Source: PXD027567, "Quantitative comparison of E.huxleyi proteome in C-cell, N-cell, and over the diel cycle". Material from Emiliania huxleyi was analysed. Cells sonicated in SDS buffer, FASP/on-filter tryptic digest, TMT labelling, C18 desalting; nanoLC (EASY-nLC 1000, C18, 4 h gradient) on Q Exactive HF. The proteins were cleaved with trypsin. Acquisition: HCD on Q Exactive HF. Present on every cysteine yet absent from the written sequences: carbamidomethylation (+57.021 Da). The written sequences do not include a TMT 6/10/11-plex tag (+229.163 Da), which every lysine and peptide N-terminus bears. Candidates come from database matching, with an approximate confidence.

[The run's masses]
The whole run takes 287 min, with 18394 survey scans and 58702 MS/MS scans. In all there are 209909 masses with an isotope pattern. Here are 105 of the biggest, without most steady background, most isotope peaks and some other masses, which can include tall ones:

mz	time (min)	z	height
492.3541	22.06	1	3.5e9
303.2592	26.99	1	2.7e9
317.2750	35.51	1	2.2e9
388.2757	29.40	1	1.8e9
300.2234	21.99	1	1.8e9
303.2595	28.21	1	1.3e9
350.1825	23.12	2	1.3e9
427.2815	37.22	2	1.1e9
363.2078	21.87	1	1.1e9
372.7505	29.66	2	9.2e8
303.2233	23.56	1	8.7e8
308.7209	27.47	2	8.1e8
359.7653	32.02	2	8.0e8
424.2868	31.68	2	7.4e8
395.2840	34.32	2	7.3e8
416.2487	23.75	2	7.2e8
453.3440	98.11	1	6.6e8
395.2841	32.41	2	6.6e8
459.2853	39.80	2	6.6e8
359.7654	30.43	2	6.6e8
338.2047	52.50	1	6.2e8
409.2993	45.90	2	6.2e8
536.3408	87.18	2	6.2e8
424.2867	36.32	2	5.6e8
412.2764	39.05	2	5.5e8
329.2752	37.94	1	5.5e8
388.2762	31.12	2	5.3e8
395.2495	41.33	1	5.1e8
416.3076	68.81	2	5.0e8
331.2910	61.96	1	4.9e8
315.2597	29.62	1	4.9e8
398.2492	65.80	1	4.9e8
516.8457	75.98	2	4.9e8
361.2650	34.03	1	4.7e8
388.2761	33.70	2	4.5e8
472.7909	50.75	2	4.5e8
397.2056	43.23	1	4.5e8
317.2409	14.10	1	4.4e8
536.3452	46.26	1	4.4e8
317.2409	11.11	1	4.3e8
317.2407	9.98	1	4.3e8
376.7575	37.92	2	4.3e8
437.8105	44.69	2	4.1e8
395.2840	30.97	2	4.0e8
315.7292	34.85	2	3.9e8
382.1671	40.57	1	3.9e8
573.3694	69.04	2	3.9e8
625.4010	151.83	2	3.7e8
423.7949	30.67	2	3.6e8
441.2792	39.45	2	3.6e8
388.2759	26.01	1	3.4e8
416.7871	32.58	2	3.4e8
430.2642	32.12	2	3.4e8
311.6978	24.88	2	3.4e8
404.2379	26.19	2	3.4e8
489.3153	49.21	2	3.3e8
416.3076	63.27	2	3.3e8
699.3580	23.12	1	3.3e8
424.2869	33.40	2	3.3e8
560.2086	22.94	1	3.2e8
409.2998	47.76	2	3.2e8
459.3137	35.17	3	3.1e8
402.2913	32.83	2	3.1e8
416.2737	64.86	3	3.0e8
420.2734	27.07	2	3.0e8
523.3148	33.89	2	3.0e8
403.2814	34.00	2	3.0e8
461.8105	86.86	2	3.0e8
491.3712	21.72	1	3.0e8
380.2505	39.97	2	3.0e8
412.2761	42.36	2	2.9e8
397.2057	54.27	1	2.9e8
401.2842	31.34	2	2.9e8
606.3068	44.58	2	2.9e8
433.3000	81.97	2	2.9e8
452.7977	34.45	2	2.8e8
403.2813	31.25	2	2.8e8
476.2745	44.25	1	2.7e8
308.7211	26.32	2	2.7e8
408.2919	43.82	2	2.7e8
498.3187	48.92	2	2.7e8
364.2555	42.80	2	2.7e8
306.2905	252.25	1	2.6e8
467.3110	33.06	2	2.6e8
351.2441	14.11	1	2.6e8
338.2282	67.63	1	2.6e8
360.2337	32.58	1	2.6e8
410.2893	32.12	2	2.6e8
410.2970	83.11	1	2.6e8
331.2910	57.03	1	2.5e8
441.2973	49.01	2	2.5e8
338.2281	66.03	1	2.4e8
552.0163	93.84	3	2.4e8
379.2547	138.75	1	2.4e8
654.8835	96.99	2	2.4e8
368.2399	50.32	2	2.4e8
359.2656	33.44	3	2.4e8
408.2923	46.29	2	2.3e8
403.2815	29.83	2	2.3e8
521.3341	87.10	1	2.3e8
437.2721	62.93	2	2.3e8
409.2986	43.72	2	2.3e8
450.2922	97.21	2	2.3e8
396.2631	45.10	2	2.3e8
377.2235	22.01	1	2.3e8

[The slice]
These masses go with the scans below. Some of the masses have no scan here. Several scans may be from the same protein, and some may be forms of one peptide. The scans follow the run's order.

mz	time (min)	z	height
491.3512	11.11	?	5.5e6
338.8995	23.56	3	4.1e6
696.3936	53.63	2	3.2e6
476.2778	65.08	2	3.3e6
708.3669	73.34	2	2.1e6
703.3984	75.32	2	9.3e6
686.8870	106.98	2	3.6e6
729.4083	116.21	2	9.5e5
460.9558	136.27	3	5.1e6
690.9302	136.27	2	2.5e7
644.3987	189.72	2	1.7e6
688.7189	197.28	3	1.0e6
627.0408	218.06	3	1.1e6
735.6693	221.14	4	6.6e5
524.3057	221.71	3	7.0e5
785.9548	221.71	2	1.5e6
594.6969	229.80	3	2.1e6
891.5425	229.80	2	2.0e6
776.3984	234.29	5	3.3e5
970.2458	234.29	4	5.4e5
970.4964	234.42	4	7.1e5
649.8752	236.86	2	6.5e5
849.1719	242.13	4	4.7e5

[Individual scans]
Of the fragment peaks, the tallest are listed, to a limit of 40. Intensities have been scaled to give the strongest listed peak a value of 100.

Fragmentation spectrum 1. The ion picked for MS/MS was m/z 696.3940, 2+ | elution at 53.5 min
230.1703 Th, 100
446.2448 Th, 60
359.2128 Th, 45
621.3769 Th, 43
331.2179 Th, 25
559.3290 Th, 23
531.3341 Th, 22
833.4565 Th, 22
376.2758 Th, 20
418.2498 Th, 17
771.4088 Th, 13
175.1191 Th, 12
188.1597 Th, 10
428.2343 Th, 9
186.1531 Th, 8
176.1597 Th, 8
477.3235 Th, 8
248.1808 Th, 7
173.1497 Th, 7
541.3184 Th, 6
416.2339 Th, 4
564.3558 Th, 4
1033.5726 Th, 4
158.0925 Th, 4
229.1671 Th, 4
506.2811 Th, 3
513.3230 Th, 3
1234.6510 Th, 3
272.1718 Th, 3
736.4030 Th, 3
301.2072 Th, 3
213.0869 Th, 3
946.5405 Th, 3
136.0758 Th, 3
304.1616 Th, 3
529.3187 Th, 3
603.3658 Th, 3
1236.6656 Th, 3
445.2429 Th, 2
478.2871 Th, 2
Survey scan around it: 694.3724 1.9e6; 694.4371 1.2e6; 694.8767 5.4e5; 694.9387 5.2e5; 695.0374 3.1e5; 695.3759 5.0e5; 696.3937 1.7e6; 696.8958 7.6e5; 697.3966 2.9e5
Labelled peaks:
376.2758,y1 +K
477.3235,y2 +T
564.3558,y3 +S
621.3769,y4 +G
736.4030,y5 +D
833.4565,y6 +P
946.5405,y7 +L
1033.5726,y8 +S
359.2128,b1 +E
446.2448,b2 +S
559.3290,b3 +L
771.4088,b5 +PD
603.3658,y4-H2O
428.2343,b2-H2O
541.3184,b3-H2O
331.2179,a1
418.2498,a2
531.3341,a3
213.0869,PD internal
230.1703,whole tag
Leading candidate: ESLPDGSTK
Assignment confidence: near certain, 99%

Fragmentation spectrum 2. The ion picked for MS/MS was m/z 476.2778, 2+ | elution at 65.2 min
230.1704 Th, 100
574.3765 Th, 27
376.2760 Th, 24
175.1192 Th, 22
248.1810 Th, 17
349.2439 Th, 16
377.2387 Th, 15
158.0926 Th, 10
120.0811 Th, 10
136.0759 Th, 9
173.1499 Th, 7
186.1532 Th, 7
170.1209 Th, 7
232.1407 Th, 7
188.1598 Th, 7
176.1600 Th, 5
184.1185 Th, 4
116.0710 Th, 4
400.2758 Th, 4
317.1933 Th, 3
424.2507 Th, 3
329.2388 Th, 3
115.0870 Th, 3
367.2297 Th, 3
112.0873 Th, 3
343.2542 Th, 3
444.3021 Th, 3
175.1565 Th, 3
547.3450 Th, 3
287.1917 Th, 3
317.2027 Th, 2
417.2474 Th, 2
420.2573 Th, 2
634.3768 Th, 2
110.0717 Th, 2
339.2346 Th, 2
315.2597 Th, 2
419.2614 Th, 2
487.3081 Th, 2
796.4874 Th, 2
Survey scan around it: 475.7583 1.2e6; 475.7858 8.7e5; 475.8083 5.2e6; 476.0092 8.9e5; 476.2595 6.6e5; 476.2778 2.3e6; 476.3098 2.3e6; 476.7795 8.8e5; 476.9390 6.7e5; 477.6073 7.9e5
Labelled peaks: nothing assigned
Leading candidate: not identified

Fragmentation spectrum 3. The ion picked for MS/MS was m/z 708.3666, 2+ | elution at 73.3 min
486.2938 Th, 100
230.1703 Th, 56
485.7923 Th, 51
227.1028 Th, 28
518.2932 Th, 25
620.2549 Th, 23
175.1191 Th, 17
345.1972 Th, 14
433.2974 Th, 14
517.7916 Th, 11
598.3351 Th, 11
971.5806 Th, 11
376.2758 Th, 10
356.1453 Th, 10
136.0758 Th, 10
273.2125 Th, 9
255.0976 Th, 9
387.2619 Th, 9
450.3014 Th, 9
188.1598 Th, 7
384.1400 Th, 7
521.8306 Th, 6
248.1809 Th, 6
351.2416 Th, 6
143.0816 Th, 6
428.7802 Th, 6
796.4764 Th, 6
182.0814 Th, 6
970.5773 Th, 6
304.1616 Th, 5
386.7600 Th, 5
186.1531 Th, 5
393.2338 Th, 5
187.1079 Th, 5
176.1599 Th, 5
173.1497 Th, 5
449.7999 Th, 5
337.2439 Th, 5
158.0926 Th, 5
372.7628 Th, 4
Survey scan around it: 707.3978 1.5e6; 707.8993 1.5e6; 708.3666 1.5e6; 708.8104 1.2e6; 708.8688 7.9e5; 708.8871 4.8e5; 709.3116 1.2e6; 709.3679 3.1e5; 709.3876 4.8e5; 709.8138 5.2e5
Labelled peaks:
376.2758,y1 +K
433.2974,y2 +G
796.4764,y5 +YSL
345.1972,b1 +D
620.2549,b3 +CD
136.0758,imm(Y)
230.1703,whole tag
Leading candidate: DCDYSLGK
Assignment confidence: very likely, 90%

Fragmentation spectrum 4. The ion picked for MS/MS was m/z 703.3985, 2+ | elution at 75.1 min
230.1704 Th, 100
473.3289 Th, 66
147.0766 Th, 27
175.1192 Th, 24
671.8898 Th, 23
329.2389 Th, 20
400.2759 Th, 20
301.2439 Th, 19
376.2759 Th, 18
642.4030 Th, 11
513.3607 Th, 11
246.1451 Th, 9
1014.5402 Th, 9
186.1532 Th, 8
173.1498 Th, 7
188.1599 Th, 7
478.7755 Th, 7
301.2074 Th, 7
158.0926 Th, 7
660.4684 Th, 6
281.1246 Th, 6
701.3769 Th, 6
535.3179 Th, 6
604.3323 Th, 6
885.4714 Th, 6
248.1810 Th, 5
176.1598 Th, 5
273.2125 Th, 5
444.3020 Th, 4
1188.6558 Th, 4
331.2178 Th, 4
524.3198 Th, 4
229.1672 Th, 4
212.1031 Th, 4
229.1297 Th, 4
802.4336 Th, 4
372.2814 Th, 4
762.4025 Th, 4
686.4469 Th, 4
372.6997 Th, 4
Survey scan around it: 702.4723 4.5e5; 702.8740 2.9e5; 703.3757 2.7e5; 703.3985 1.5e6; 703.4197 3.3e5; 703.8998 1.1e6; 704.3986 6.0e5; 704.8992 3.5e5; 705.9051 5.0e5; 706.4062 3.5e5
Labelled peaks: nothing assigned
Leading candidate: no peptide assigned

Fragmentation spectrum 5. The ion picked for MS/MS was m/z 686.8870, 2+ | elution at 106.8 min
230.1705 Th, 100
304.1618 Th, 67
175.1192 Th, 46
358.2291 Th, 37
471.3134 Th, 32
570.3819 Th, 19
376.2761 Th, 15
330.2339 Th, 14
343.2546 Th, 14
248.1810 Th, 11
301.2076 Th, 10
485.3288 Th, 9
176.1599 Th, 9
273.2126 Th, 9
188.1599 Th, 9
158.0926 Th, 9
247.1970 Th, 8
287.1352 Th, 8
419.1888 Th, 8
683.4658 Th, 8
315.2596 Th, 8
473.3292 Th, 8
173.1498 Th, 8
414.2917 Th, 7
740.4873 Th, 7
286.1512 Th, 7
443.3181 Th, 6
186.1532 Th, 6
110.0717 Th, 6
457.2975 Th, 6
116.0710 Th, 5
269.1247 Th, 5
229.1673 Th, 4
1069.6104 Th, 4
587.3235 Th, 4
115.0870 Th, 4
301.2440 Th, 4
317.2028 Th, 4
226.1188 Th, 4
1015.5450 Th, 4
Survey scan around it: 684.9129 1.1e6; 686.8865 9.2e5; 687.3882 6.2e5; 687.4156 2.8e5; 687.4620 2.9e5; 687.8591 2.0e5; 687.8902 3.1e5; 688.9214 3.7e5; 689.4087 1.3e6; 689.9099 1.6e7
Labelled peaks:
175.1192,y1 +R
304.1618,y2 +E
419.1888,y3 +D
1015.5450,y9
358.2291,b1 +Q
471.3134,b2 +L
570.3819,b3 +V
683.4658,b4 +L
740.4873,b5 +G
1069.6104,b8 +VDD
158.0926,y1-NH3
286.1512,y2-H2O
287.1352,y2-NH3
330.2339,a1
443.3181,a2
230.1705,whole tag
Leading candidate: QLVLGVDDER
Assignment confidence: near certain, 99%

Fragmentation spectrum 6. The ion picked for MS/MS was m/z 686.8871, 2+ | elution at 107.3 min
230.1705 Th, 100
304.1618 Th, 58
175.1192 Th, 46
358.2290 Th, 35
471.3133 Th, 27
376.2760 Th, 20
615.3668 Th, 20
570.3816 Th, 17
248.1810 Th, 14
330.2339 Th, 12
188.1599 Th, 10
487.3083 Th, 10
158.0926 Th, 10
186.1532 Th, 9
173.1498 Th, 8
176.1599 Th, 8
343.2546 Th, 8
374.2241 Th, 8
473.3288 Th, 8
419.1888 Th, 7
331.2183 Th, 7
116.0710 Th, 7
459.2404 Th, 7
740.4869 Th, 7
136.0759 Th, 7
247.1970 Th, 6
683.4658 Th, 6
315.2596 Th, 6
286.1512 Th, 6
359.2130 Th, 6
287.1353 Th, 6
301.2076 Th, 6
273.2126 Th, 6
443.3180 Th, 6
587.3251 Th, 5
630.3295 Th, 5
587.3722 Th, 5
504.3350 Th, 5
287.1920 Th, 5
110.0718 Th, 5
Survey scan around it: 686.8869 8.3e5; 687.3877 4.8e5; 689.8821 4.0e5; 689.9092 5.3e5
The same precursor as scan 5. Recurring here: scan 5's b1, b2, b3, b4, b5, y1, y2 and y3.
Labelled peaks:
175.1192,y1 +R
304.1618,y2 +E
419.1888,y3 +D
358.2290,b1 +Q
471.3133,b2 +L
570.3816,b3 +V
683.4658,b4 +L
740.4869,b5 +G
158.0926,y1-NH3
286.1512,y2-H2O
287.1353,y2-NH3
330.2339,a1
443.3180,a2
230.1705,whole tag
Leading candidate: QLVLGVDDER
Assignment confidence: near certain, 99%

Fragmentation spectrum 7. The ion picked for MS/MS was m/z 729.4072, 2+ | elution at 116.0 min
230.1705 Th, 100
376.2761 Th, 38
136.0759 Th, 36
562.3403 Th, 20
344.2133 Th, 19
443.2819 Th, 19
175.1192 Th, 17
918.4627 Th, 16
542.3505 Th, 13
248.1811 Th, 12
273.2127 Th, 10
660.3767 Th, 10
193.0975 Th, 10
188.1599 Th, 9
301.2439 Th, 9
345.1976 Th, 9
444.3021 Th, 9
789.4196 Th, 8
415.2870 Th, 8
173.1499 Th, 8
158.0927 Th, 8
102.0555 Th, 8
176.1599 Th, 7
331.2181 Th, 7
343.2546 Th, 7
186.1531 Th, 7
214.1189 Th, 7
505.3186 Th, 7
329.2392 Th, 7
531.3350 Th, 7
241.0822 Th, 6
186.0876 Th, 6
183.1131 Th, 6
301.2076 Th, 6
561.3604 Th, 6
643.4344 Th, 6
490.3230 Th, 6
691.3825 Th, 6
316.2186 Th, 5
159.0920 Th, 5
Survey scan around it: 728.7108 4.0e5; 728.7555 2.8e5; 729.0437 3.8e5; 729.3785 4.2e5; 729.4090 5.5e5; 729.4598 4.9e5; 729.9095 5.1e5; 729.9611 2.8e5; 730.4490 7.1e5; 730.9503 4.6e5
Labelled peaks:
175.1192,y1 +R
344.2133,b1 +N
443.2819,b2 +V
542.3505,b3 +V
158.0927,y1-NH3
316.2186,a1
415.2870,a2
102.0555,imm(E)
159.0920,imm(W)
230.1705,whole tag
Leading candidate: NVVVGGENVWR
Assignment confidence: very likely, 90%
Probably co-isolated: TLSEEEVNAAGYEGEK, charge 3, m/z 728.71; its peaks: y1 376.2761, b2 444.3021, y2 505.3186, b3 531.3350, y3 562.3403, b4 660.3767, y4 691.3825, b5 789.4196, b6 918.4627

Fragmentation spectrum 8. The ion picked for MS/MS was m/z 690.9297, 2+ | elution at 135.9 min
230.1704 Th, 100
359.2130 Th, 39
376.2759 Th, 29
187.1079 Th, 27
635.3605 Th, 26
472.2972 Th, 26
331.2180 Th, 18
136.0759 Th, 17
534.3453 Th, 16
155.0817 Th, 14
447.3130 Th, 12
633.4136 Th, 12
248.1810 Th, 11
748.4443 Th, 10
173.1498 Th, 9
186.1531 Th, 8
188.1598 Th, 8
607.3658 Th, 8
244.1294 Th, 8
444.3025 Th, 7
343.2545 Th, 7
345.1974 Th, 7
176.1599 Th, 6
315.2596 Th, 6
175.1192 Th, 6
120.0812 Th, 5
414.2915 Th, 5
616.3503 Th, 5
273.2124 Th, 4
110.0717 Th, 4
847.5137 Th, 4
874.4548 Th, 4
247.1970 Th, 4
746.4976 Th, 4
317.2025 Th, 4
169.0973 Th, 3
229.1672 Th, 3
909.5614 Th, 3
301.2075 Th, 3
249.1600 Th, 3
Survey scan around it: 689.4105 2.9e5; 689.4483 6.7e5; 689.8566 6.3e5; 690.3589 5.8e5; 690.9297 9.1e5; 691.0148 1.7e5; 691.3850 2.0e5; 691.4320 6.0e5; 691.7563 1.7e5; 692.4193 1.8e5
Labelled peaks:
376.2759,y1 +K
447.3130,y2 +A
534.3453,y3 +S
633.4136,y4 +V
746.4976,y5 +I
909.5614,y6 +Y
359.2130,b1 +E
472.2972,b2 +L
635.3605,b3 +Y
748.4443,b4 +I
847.5137,b5 +V
331.2180,a1
444.3025,a2
607.3658,a3
169.0973,VS-H2O internal
187.1079,VS internal
136.0759,imm(Y)
230.1704,whole tag
Leading candidate: ELYIVSAK
Assignment confidence: near certain, 99%

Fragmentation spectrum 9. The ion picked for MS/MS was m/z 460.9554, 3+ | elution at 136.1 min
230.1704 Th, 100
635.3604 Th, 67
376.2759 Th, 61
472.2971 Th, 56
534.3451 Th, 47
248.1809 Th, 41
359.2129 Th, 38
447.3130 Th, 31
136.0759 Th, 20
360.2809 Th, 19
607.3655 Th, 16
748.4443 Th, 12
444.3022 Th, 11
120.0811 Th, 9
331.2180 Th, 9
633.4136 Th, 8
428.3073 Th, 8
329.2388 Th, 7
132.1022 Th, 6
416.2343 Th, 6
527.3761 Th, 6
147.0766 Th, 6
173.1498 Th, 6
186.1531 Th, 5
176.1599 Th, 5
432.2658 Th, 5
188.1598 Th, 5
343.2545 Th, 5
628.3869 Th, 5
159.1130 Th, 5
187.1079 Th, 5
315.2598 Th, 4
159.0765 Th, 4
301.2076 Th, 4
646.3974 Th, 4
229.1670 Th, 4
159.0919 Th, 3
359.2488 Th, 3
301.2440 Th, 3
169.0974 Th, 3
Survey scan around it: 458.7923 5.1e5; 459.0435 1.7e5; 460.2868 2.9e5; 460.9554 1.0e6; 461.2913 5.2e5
The same neutral mass as scan 8, at another charge and at about the same time. Shared peaks include scan 8's b1, b2, b3, b4, y1, y2, y3 and y4.
Labelled peaks:
376.2759,y1 +K
447.3130,y2 +A
534.3451,y3 +S
633.4136,y4 +V
359.2129,b1 +E
472.2971,b2 +L
635.3604,b3 +Y
748.4443,b4 +I
359.2488,y1-NH3
331.2180,a1
444.3022,a2
607.3655,a3
159.0765,SA internal
159.1130,VS-CO internal
169.0974,VS-H2O internal
187.1079,VS internal
136.0759,imm(Y)
230.1704,whole tag
Leading candidate: ELYIVSAK
Assignment confidence: near certain, 99%

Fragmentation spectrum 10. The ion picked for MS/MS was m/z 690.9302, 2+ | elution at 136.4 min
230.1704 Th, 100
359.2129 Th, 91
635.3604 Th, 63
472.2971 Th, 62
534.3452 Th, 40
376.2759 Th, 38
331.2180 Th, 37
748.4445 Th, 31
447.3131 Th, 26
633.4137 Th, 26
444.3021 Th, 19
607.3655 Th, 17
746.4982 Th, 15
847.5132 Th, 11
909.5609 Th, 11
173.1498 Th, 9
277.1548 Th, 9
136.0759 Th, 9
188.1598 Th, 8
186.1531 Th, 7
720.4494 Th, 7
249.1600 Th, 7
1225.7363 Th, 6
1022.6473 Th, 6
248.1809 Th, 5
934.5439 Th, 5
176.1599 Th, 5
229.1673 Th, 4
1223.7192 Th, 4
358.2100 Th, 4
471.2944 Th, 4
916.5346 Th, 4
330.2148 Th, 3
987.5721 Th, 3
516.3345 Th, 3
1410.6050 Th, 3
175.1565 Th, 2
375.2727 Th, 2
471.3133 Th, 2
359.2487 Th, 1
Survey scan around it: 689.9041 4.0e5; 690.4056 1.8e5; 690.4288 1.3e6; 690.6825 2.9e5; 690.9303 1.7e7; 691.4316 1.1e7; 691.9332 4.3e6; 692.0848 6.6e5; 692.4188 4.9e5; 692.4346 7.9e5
Same precursor as scan 8. The peaks in common include that scan's b4, b5, y1, y2, y3, y4, y5 and y6.
Labelled peaks:
376.2759,y1 +K
447.3131,y2 +A
534.3452,y3 +S
633.4137,y4 +V
746.4982,y5 +I
909.5609,y6 +Y
1022.6473,y7 +L
359.2129,b1 +E
472.2971,b2 +L
635.3604,b3 +Y
748.4445,b4 +I
847.5132,b5 +V
934.5439,b6 +S
359.2487,y1-NH3
516.3345,y3-H2O
916.5346,b6-H2O
987.5721,b7-H2O
331.2180,a1
444.3021,a2
607.3655,a3
720.4494,a4
249.1600,LY-CO internal
277.1548,LY internal
136.0759,imm(Y)
230.1704,whole tag
Leading candidate: ELYIVSAK
Assignment confidence: near certain, 99%

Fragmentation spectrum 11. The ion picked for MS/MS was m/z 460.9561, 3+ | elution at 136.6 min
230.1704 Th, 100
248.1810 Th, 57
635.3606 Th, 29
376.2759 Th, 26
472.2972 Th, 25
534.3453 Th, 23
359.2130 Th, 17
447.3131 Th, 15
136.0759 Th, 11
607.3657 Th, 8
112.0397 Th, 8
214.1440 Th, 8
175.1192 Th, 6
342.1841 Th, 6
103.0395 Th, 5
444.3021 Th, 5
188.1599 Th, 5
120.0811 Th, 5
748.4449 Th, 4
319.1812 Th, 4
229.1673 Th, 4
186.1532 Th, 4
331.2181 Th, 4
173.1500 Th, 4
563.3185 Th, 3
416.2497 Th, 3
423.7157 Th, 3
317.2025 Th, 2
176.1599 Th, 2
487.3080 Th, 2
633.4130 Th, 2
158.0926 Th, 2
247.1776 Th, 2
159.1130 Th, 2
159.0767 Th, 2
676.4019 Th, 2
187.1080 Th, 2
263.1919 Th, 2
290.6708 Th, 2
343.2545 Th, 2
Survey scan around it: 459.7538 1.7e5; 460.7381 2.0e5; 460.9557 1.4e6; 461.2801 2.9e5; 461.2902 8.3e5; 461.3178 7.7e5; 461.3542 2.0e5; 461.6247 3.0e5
The same neutral mass as scan 10, at another charge and at about the same time. Recurring here: scan 10's b1, b2, b3, b4, y1, y2, y3 and y4.
Labelled peaks:
376.2759,y1 +K
447.3131,y2 +A
534.3453,y3 +S
633.4130,y4 +V
359.2130,b1 +E
472.2972,b2 +L
635.3606,b3 +Y
748.4449,b4 +I
331.2181,a1
444.3021,a2
607.3657,a3
159.0767,SA internal
159.1130,VS-CO internal
187.1080,VS internal
136.0759,imm(Y)
230.1704,whole tag
Leading candidate: ELYIVSAK
Assignment confidence: near certain, 99%

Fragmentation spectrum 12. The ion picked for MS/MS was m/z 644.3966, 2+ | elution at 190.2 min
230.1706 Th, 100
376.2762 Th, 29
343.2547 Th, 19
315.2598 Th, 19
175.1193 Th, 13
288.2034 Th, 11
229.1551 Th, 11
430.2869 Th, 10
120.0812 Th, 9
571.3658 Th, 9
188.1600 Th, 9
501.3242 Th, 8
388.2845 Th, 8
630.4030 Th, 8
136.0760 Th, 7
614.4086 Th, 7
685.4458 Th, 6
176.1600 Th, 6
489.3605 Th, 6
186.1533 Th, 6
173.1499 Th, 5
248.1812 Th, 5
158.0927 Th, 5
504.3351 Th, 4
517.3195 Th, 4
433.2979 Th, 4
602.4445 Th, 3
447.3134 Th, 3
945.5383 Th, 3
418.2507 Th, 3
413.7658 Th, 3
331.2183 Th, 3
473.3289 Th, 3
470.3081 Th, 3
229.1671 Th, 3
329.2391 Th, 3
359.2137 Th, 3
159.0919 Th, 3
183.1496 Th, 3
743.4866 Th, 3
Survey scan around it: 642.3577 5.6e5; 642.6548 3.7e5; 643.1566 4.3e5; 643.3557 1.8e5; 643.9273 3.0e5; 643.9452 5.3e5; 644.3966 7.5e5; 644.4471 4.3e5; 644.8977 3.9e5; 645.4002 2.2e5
Labelled peaks:
175.1193,y1 +R
288.2034,y2 +L
945.5383,y8
343.2547,b1 +I
430.2869,b2 +S
517.3195,b3 +S
630.4030,b4 +L
743.4866,b5 +I
158.0927,y1-NH3
315.2598,a1
230.1706,whole tag
Leading candidate: ISSLIQELR
Assignment confidence: near certain, 99%

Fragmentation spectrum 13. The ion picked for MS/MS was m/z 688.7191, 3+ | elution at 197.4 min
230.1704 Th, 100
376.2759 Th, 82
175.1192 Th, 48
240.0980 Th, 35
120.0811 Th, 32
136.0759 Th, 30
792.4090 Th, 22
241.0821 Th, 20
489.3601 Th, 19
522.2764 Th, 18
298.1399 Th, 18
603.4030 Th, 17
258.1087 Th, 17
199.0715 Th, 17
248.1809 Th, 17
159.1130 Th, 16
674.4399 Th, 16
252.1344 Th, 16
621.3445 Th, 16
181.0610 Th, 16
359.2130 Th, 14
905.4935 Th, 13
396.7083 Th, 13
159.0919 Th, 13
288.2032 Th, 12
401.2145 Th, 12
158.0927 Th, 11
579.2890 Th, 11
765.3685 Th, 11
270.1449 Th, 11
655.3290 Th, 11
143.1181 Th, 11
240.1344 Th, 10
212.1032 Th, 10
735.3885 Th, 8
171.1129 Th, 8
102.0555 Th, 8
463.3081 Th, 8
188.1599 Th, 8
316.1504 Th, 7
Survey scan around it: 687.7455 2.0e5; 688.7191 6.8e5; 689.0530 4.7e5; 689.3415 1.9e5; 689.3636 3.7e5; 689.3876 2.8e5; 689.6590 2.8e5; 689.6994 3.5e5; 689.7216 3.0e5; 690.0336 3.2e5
Labelled peaks:
376.2759,y1 +K
489.3601,y2 +L
603.4030,y3 +N
674.4399,y4 +A
359.2130,b1 +E
522.2764,b2 +Y
621.3445,b3 +V
735.3885,b4 +N
792.4090,b5 +G
905.4935,b6 +L
102.0555,imm(E)
136.0759,imm(Y)
230.1704,whole tag
Leading candidate: EYVNGLEQEVANLK
Assignment confidence: near certain, 99%

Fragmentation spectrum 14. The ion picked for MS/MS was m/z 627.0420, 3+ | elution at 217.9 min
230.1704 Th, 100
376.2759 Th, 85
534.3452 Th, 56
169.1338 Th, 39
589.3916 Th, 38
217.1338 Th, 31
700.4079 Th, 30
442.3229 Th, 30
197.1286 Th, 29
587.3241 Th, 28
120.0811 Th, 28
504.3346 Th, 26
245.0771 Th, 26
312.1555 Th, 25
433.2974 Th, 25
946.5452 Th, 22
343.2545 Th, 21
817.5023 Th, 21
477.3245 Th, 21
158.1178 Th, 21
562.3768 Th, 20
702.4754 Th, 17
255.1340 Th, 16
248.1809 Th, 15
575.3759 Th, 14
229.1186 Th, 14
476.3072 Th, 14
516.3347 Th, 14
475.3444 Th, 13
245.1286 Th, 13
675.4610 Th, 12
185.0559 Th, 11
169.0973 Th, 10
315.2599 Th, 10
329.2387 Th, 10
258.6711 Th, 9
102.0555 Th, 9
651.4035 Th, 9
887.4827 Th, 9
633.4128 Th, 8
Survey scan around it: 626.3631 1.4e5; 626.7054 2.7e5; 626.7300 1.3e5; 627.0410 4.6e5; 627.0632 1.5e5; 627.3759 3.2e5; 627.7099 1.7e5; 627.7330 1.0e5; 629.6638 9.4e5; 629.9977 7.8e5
Labelled peaks:
376.2759,y1 +K
433.2974,y2 +G
504.3346,y3 +A
651.4035,y4 +F
476.3072,b2 +FV
575.3759,b3 +V
887.4827,b6-H2O
120.0811,imm(F)
230.1704,whole tag
Leading candidate: FVVQDSLIPFAGK
Assignment confidence: very likely, 90%

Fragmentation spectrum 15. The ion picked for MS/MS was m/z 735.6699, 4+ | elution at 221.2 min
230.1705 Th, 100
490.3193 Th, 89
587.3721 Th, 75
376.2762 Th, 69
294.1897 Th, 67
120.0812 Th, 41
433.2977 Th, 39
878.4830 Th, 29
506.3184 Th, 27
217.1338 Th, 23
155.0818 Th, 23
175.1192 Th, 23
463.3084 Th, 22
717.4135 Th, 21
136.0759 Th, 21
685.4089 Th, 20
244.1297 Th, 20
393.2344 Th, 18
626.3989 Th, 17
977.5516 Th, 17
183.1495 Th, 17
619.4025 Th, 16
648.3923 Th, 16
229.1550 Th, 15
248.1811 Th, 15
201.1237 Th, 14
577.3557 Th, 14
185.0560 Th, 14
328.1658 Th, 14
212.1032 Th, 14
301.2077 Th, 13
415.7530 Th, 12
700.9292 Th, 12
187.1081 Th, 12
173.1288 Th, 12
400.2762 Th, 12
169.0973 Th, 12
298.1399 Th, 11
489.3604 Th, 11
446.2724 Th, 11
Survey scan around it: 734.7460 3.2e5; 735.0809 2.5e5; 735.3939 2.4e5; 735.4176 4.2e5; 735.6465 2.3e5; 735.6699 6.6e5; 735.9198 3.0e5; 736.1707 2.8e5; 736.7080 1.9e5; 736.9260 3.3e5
Labelled peaks:
376.2762,y1 +K
433.2977,y2 +G
490.3193,y3 +G
587.3721,y4 +P
294.1897,y4++
393.2344,b1 +Y
506.3184,b2 +L
619.4025,b3 +I
878.4830,b6 +DSG
977.5516,b7 +V
155.0818,PG internal
212.1032,PGG internal
244.1297,SGV internal
120.0812,imm(F)
136.0759,imm(Y)
230.1705,whole tag
Leading candidate: YLIDSGVPFTIVHPGGLLNEPGGK isolated at M+1
Assignment confidence: very likely, 90%

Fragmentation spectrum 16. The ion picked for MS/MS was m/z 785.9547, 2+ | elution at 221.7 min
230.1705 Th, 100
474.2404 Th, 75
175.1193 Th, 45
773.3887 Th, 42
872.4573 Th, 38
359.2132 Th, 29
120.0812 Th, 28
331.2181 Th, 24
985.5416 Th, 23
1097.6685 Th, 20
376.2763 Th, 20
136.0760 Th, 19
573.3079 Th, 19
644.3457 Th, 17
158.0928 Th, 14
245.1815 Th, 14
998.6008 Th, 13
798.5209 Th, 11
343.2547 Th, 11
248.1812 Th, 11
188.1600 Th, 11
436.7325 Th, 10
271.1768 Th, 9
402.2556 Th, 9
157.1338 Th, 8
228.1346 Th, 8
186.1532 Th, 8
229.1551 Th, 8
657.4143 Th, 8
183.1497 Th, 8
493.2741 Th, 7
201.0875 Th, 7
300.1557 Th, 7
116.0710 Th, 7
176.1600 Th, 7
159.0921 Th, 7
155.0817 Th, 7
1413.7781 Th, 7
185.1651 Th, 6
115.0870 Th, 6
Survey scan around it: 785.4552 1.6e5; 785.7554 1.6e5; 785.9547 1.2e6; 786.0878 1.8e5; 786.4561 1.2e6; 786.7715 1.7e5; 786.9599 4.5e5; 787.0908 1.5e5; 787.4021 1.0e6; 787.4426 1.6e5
Labelled peaks:
175.1193,y1 +R
798.5209,y7
998.6008,y9 +AE
1097.6685,y10 +V
359.2132,b1 +E
474.2404,b2 +D
573.3079,b3 +V
644.3457,b4 +A
773.3887,b5 +E
872.4573,b6 +V
985.5416,b7 +L
158.0928,y1-NH3
271.1768,y2-NH3
331.2181,a1
201.0875,AE internal
228.1346,VQ internal
300.1557,VAE internal
230.1705,whole tag
Leading candidate: EDVAEVLVQALR
Assignment confidence: near certain, 99%

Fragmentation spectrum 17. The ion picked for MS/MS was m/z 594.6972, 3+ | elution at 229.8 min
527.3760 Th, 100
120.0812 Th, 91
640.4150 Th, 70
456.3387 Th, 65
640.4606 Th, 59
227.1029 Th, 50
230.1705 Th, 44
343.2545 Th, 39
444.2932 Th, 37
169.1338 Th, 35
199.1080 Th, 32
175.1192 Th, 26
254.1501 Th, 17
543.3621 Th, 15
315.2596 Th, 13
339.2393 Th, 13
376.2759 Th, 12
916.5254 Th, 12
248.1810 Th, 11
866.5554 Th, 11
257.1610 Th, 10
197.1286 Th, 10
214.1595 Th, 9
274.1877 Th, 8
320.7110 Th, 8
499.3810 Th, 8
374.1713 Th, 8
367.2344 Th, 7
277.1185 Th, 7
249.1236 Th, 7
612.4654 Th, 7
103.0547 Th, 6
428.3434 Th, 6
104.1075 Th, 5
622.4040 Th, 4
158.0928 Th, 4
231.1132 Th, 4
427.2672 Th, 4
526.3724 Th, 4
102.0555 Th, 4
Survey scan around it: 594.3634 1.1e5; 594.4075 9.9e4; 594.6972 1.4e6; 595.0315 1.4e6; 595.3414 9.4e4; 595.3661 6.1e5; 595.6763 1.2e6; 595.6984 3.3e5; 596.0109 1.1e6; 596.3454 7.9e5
Labelled peaks:
175.1192,y1 +R
274.1877,y2 +V
444.2932,y4 +GI
543.3621,y5 +V
640.4150,y6 +P
320.7110,y6++
916.5254,y8 +FE
343.2545,b1 +L
456.3387,b2 +L
527.3760,b3 +A
640.4606,b4 +L
866.5554,b6 +PE
158.0928,y1-NH3
257.1610,y2-NH3
427.2672,y4-NH3
315.2596,a1
428.3434,a2
499.3810,a3
612.4654,a4
169.1338,PV-CO internal
197.1286,PV internal
199.1080,PE-CO internal
227.1029,PE internal
249.1236,EF-CO internal
254.1501,PVG internal
277.1185,EF internal
367.2344,PVGI internal
374.1713,PEF internal
102.0555,imm(E)
120.0812,imm(F)
230.1705,whole tag
Leading candidate: LLALPEFEPVGIVR
Assignment confidence: near certain, 99%

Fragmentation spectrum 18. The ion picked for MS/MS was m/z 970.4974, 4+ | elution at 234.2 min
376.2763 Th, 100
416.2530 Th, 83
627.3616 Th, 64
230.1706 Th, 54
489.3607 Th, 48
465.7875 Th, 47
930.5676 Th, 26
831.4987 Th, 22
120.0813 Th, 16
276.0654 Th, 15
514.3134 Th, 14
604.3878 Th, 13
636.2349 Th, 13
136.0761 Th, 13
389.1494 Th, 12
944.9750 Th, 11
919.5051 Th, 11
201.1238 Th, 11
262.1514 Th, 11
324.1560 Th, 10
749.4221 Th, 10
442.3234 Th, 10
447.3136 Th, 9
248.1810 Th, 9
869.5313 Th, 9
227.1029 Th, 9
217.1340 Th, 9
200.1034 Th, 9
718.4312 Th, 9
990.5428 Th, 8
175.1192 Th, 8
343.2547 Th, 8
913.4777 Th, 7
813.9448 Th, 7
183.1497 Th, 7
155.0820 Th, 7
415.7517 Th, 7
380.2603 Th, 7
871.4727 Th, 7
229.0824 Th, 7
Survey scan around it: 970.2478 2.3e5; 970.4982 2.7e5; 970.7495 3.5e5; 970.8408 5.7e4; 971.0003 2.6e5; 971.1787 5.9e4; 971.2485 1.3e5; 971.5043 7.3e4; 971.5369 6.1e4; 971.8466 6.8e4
Labelled peaks:
376.2763,y1 +K
489.3607,y2 +L
604.3878,y3 +D
718.4312,y4 +N
919.5051,y6 +NS
990.5428,y7 +A
831.4987,b3 +EKD
416.2530,b3++
930.5676,b4 +V
465.7875,b4++
514.3134,b5++ +P
627.3616,b7++ +PE
749.4221,b9++ +PF
813.9448,b10++ +E
944.9750,b12++ +M(ox)D
200.1034,AQ internal
227.1029,PE internal
276.0654,CD internal
324.1560,PPE internal
389.1494,LCD internal
636.2349,PFEM(ox)D internal
120.0813,imm(F)
230.1706,whole tag
Leading candidate: EKDVPPEPFEM(ox)DVAQALCDLEANSNDLK isolated at M+1
Assignment confidence: very likely, 90%

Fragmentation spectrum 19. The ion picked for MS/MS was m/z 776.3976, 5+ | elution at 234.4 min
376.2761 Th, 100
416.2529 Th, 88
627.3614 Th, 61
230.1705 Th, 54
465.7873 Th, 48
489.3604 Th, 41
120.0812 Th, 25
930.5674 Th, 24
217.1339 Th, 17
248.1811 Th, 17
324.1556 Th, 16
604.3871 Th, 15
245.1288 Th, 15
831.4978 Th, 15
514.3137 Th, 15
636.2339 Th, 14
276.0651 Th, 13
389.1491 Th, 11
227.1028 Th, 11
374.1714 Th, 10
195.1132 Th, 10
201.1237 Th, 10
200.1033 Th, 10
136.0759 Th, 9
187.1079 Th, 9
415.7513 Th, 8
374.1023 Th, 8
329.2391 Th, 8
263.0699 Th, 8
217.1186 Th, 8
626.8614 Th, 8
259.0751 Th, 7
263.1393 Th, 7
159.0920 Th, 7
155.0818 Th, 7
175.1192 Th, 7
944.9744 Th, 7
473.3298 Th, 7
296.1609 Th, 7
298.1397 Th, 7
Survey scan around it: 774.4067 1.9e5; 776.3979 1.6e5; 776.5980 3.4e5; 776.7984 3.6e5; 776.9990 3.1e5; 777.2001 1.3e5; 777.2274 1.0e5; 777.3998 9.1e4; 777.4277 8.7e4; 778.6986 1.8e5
Labelled peaks:
376.2761,y1 +K
489.3604,y2 +L
604.3871,y3 +D
831.4978,b3 +EKD
416.2529,b3++
930.5674,b4 +V
465.7873,b4++
514.3137,b5++ +P
627.3614,b7++ +PE
944.9744,b12++
195.1132,PP internal
200.1033,AQ internal
217.1339,PF-CO internal
227.1028,PE internal
245.1288,PF internal
263.0699,M(ox)D internal
276.0651,CD internal
324.1556,PPE internal
374.1714,EPF internal
389.1491,LCD internal
636.2339,PFEM(ox)D internal
120.0812,imm(F)
230.1705,whole tag
Leading candidate: EKDVPPEPFEM(ox)DVAQALCDLEANSNDLK
Assignment confidence: very likely, 90%

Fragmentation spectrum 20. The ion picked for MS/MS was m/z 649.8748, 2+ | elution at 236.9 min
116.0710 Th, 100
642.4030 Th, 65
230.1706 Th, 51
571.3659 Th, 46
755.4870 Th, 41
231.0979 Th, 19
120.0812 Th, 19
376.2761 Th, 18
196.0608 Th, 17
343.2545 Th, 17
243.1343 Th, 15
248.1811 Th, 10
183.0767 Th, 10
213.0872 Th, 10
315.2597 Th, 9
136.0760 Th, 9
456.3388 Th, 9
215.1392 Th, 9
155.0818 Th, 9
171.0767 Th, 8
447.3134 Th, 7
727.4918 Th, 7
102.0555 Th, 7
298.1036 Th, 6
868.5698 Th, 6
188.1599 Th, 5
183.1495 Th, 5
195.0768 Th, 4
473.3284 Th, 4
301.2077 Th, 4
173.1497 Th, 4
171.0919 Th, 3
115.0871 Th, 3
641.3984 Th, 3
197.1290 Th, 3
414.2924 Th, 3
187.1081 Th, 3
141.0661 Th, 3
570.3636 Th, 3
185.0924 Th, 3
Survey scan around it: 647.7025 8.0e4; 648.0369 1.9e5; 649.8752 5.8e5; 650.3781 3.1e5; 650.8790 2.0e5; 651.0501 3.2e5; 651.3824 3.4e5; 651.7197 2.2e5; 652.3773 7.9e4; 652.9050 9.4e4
Labelled peaks:
116.0710,y1 +P
231.0979,y2 +D
343.2545,b1 +L
456.3388,b2 +L
571.3659,b3 +D
642.4030,b4 +A
755.4870,b5 +L
868.5698,b6 +L
213.0872,y2-H2O
315.2597,a1
727.4918,a5
215.1392,LE-CO internal
243.1343,LE internal
102.0555,imm(E)
230.1706,whole tag
Leading candidate: LLDALLEADP
Assignment confidence: near certain, 99%

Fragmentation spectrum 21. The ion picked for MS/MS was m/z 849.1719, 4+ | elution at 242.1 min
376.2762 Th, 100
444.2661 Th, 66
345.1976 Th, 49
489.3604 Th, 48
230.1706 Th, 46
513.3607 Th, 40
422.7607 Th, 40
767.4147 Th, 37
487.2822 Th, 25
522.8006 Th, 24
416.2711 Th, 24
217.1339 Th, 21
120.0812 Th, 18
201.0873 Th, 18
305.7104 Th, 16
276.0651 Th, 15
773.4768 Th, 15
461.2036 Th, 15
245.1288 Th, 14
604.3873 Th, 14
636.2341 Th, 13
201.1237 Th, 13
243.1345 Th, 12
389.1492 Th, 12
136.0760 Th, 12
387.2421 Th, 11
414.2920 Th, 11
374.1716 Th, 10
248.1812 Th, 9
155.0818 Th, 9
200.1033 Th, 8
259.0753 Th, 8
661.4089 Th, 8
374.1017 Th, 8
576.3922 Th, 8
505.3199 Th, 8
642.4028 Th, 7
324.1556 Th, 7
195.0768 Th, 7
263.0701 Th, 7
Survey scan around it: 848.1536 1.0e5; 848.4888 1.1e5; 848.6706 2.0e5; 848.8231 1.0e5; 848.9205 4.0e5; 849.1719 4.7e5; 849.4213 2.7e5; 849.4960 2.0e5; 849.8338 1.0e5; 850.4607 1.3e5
Labelled peaks:
376.2762,y1 +K
489.3604,y2 +L
604.3873,y3 +D
345.1976,b1 +D
444.2661,b2 +V
767.4147,b5 +PPE
416.2711,a2
200.1033,AQ internal
201.0873,EA internal
217.1339,PF-CO internal
243.1345,LE internal
245.1288,PF internal
263.0701,M(ox)D internal
276.0651,CD internal
324.1556,PPE internal
374.1716,EPF internal
389.1492,LCD internal
636.2341,PFEM(ox)D internal
120.0812,imm(F)
230.1706,whole tag
Leading candidate: DVPPEPFEM(ox)DVAQALCDLEANSNDLK isolated at M+2
Assignment confidence: toss-up, 60%

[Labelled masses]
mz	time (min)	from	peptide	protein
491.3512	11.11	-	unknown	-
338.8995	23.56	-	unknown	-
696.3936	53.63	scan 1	ESLPDGSTK	NAD(P)-binding domain-containing protein (R1E5F9)
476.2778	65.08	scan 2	unknown	-
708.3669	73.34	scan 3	DCDYSLGK	NAD(P)-binding domain-containing protein (R1E5F9)
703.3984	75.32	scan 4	unknown	-
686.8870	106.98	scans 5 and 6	QLVLGVDDER	NAD(P)-binding domain-containing protein (R1E5F9)
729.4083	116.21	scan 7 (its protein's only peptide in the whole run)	NVVVGGENVWR	non-specific serine/threonine protein kinase (R1BTN0) (rests on one peptide)
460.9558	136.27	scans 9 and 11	ELYIVSAK	HMG box domain-containing protein (R1FEL1)
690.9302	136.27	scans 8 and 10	ELYIVSAK	HMG box domain-containing protein (R1FEL1)
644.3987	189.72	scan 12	ISSLIQELR	BZIP domain-containing protein (A0A7S3TXU4)
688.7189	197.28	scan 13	EYVNGLEQEVANLK	BZIP domain-containing protein (A0A7S3TXU4)
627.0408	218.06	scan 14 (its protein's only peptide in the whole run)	FVVQDSLIPFAGK	RNA helicase (R1DRN1) (rests on one peptide)
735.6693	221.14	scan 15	YLIDSGVPFTIVHPGGLLNEPGGK isolated at M+1	NAD(P)-binding domain-containing protein (R1E5F9)
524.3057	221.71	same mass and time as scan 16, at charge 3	EDVAEVLVQALR	NAD(P)-binding domain-containing protein (R1E5F9)
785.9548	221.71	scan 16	EDVAEVLVQALR	NAD(P)-binding domain-containing protein (R1E5F9)
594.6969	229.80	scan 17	LLALPEFEPVGIVR	NAD(P)-binding domain-containing protein (R1E5F9)
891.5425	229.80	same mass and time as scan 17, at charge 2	LLALPEFEPVGIVR	NAD(P)-binding domain-containing protein (R1E5F9)
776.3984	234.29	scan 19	EKDVPPEPFEM(ox)DVAQALCDLEANSNDLK	HMG box domain-containing protein (R1FEL1)
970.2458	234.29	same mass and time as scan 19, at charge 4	EKDVPPEPFEM(ox)DVAQALCDLEANSNDLK	HMG box domain-containing protein (R1FEL1)
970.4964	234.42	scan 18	EKDVPPEPFEM(ox)DVAQALCDLEANSNDLK isolated at M+1	HMG box domain-containing protein (R1FEL1)
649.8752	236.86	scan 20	LLDALLEADP	Mitochondrial L-galactono-1,4-lactone dehydrogenase (R1FS38)
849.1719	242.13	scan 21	DVPPEPFEM(ox)DVAQALCDLEANSNDLK isolated at M+2 (uncertain)	HMG box domain-containing protein (R1FEL1), if the peptide is right

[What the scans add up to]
- Scans 1, 3, 5, 6, 15, 16 and 17: 6 peptides of NAD(P)-binding domain-containing protein (EMIHUDRAFT_349981, R1E5F9). These scans cover residues 35-48, 161-169, 183-206, 208-217, 227-238 and 274-281 of its 283 residues.
- Scans 8, 9, 10, 11, 18 and 19: 2 peptides of HMG box domain-containing protein (EMIHUDRAFT_252069, R1FEL1). These scans cover residues 307-334 and 339-346 of its 349 residues. Scan 21 may belong here too.
- Scans 12 and 13: 2 peptides of BZIP domain-containing protein (EHUX00137_LOCUS45228, A0A7S3TXU4). These scans cover residues 138-151 and 308-316 of its 368 residues.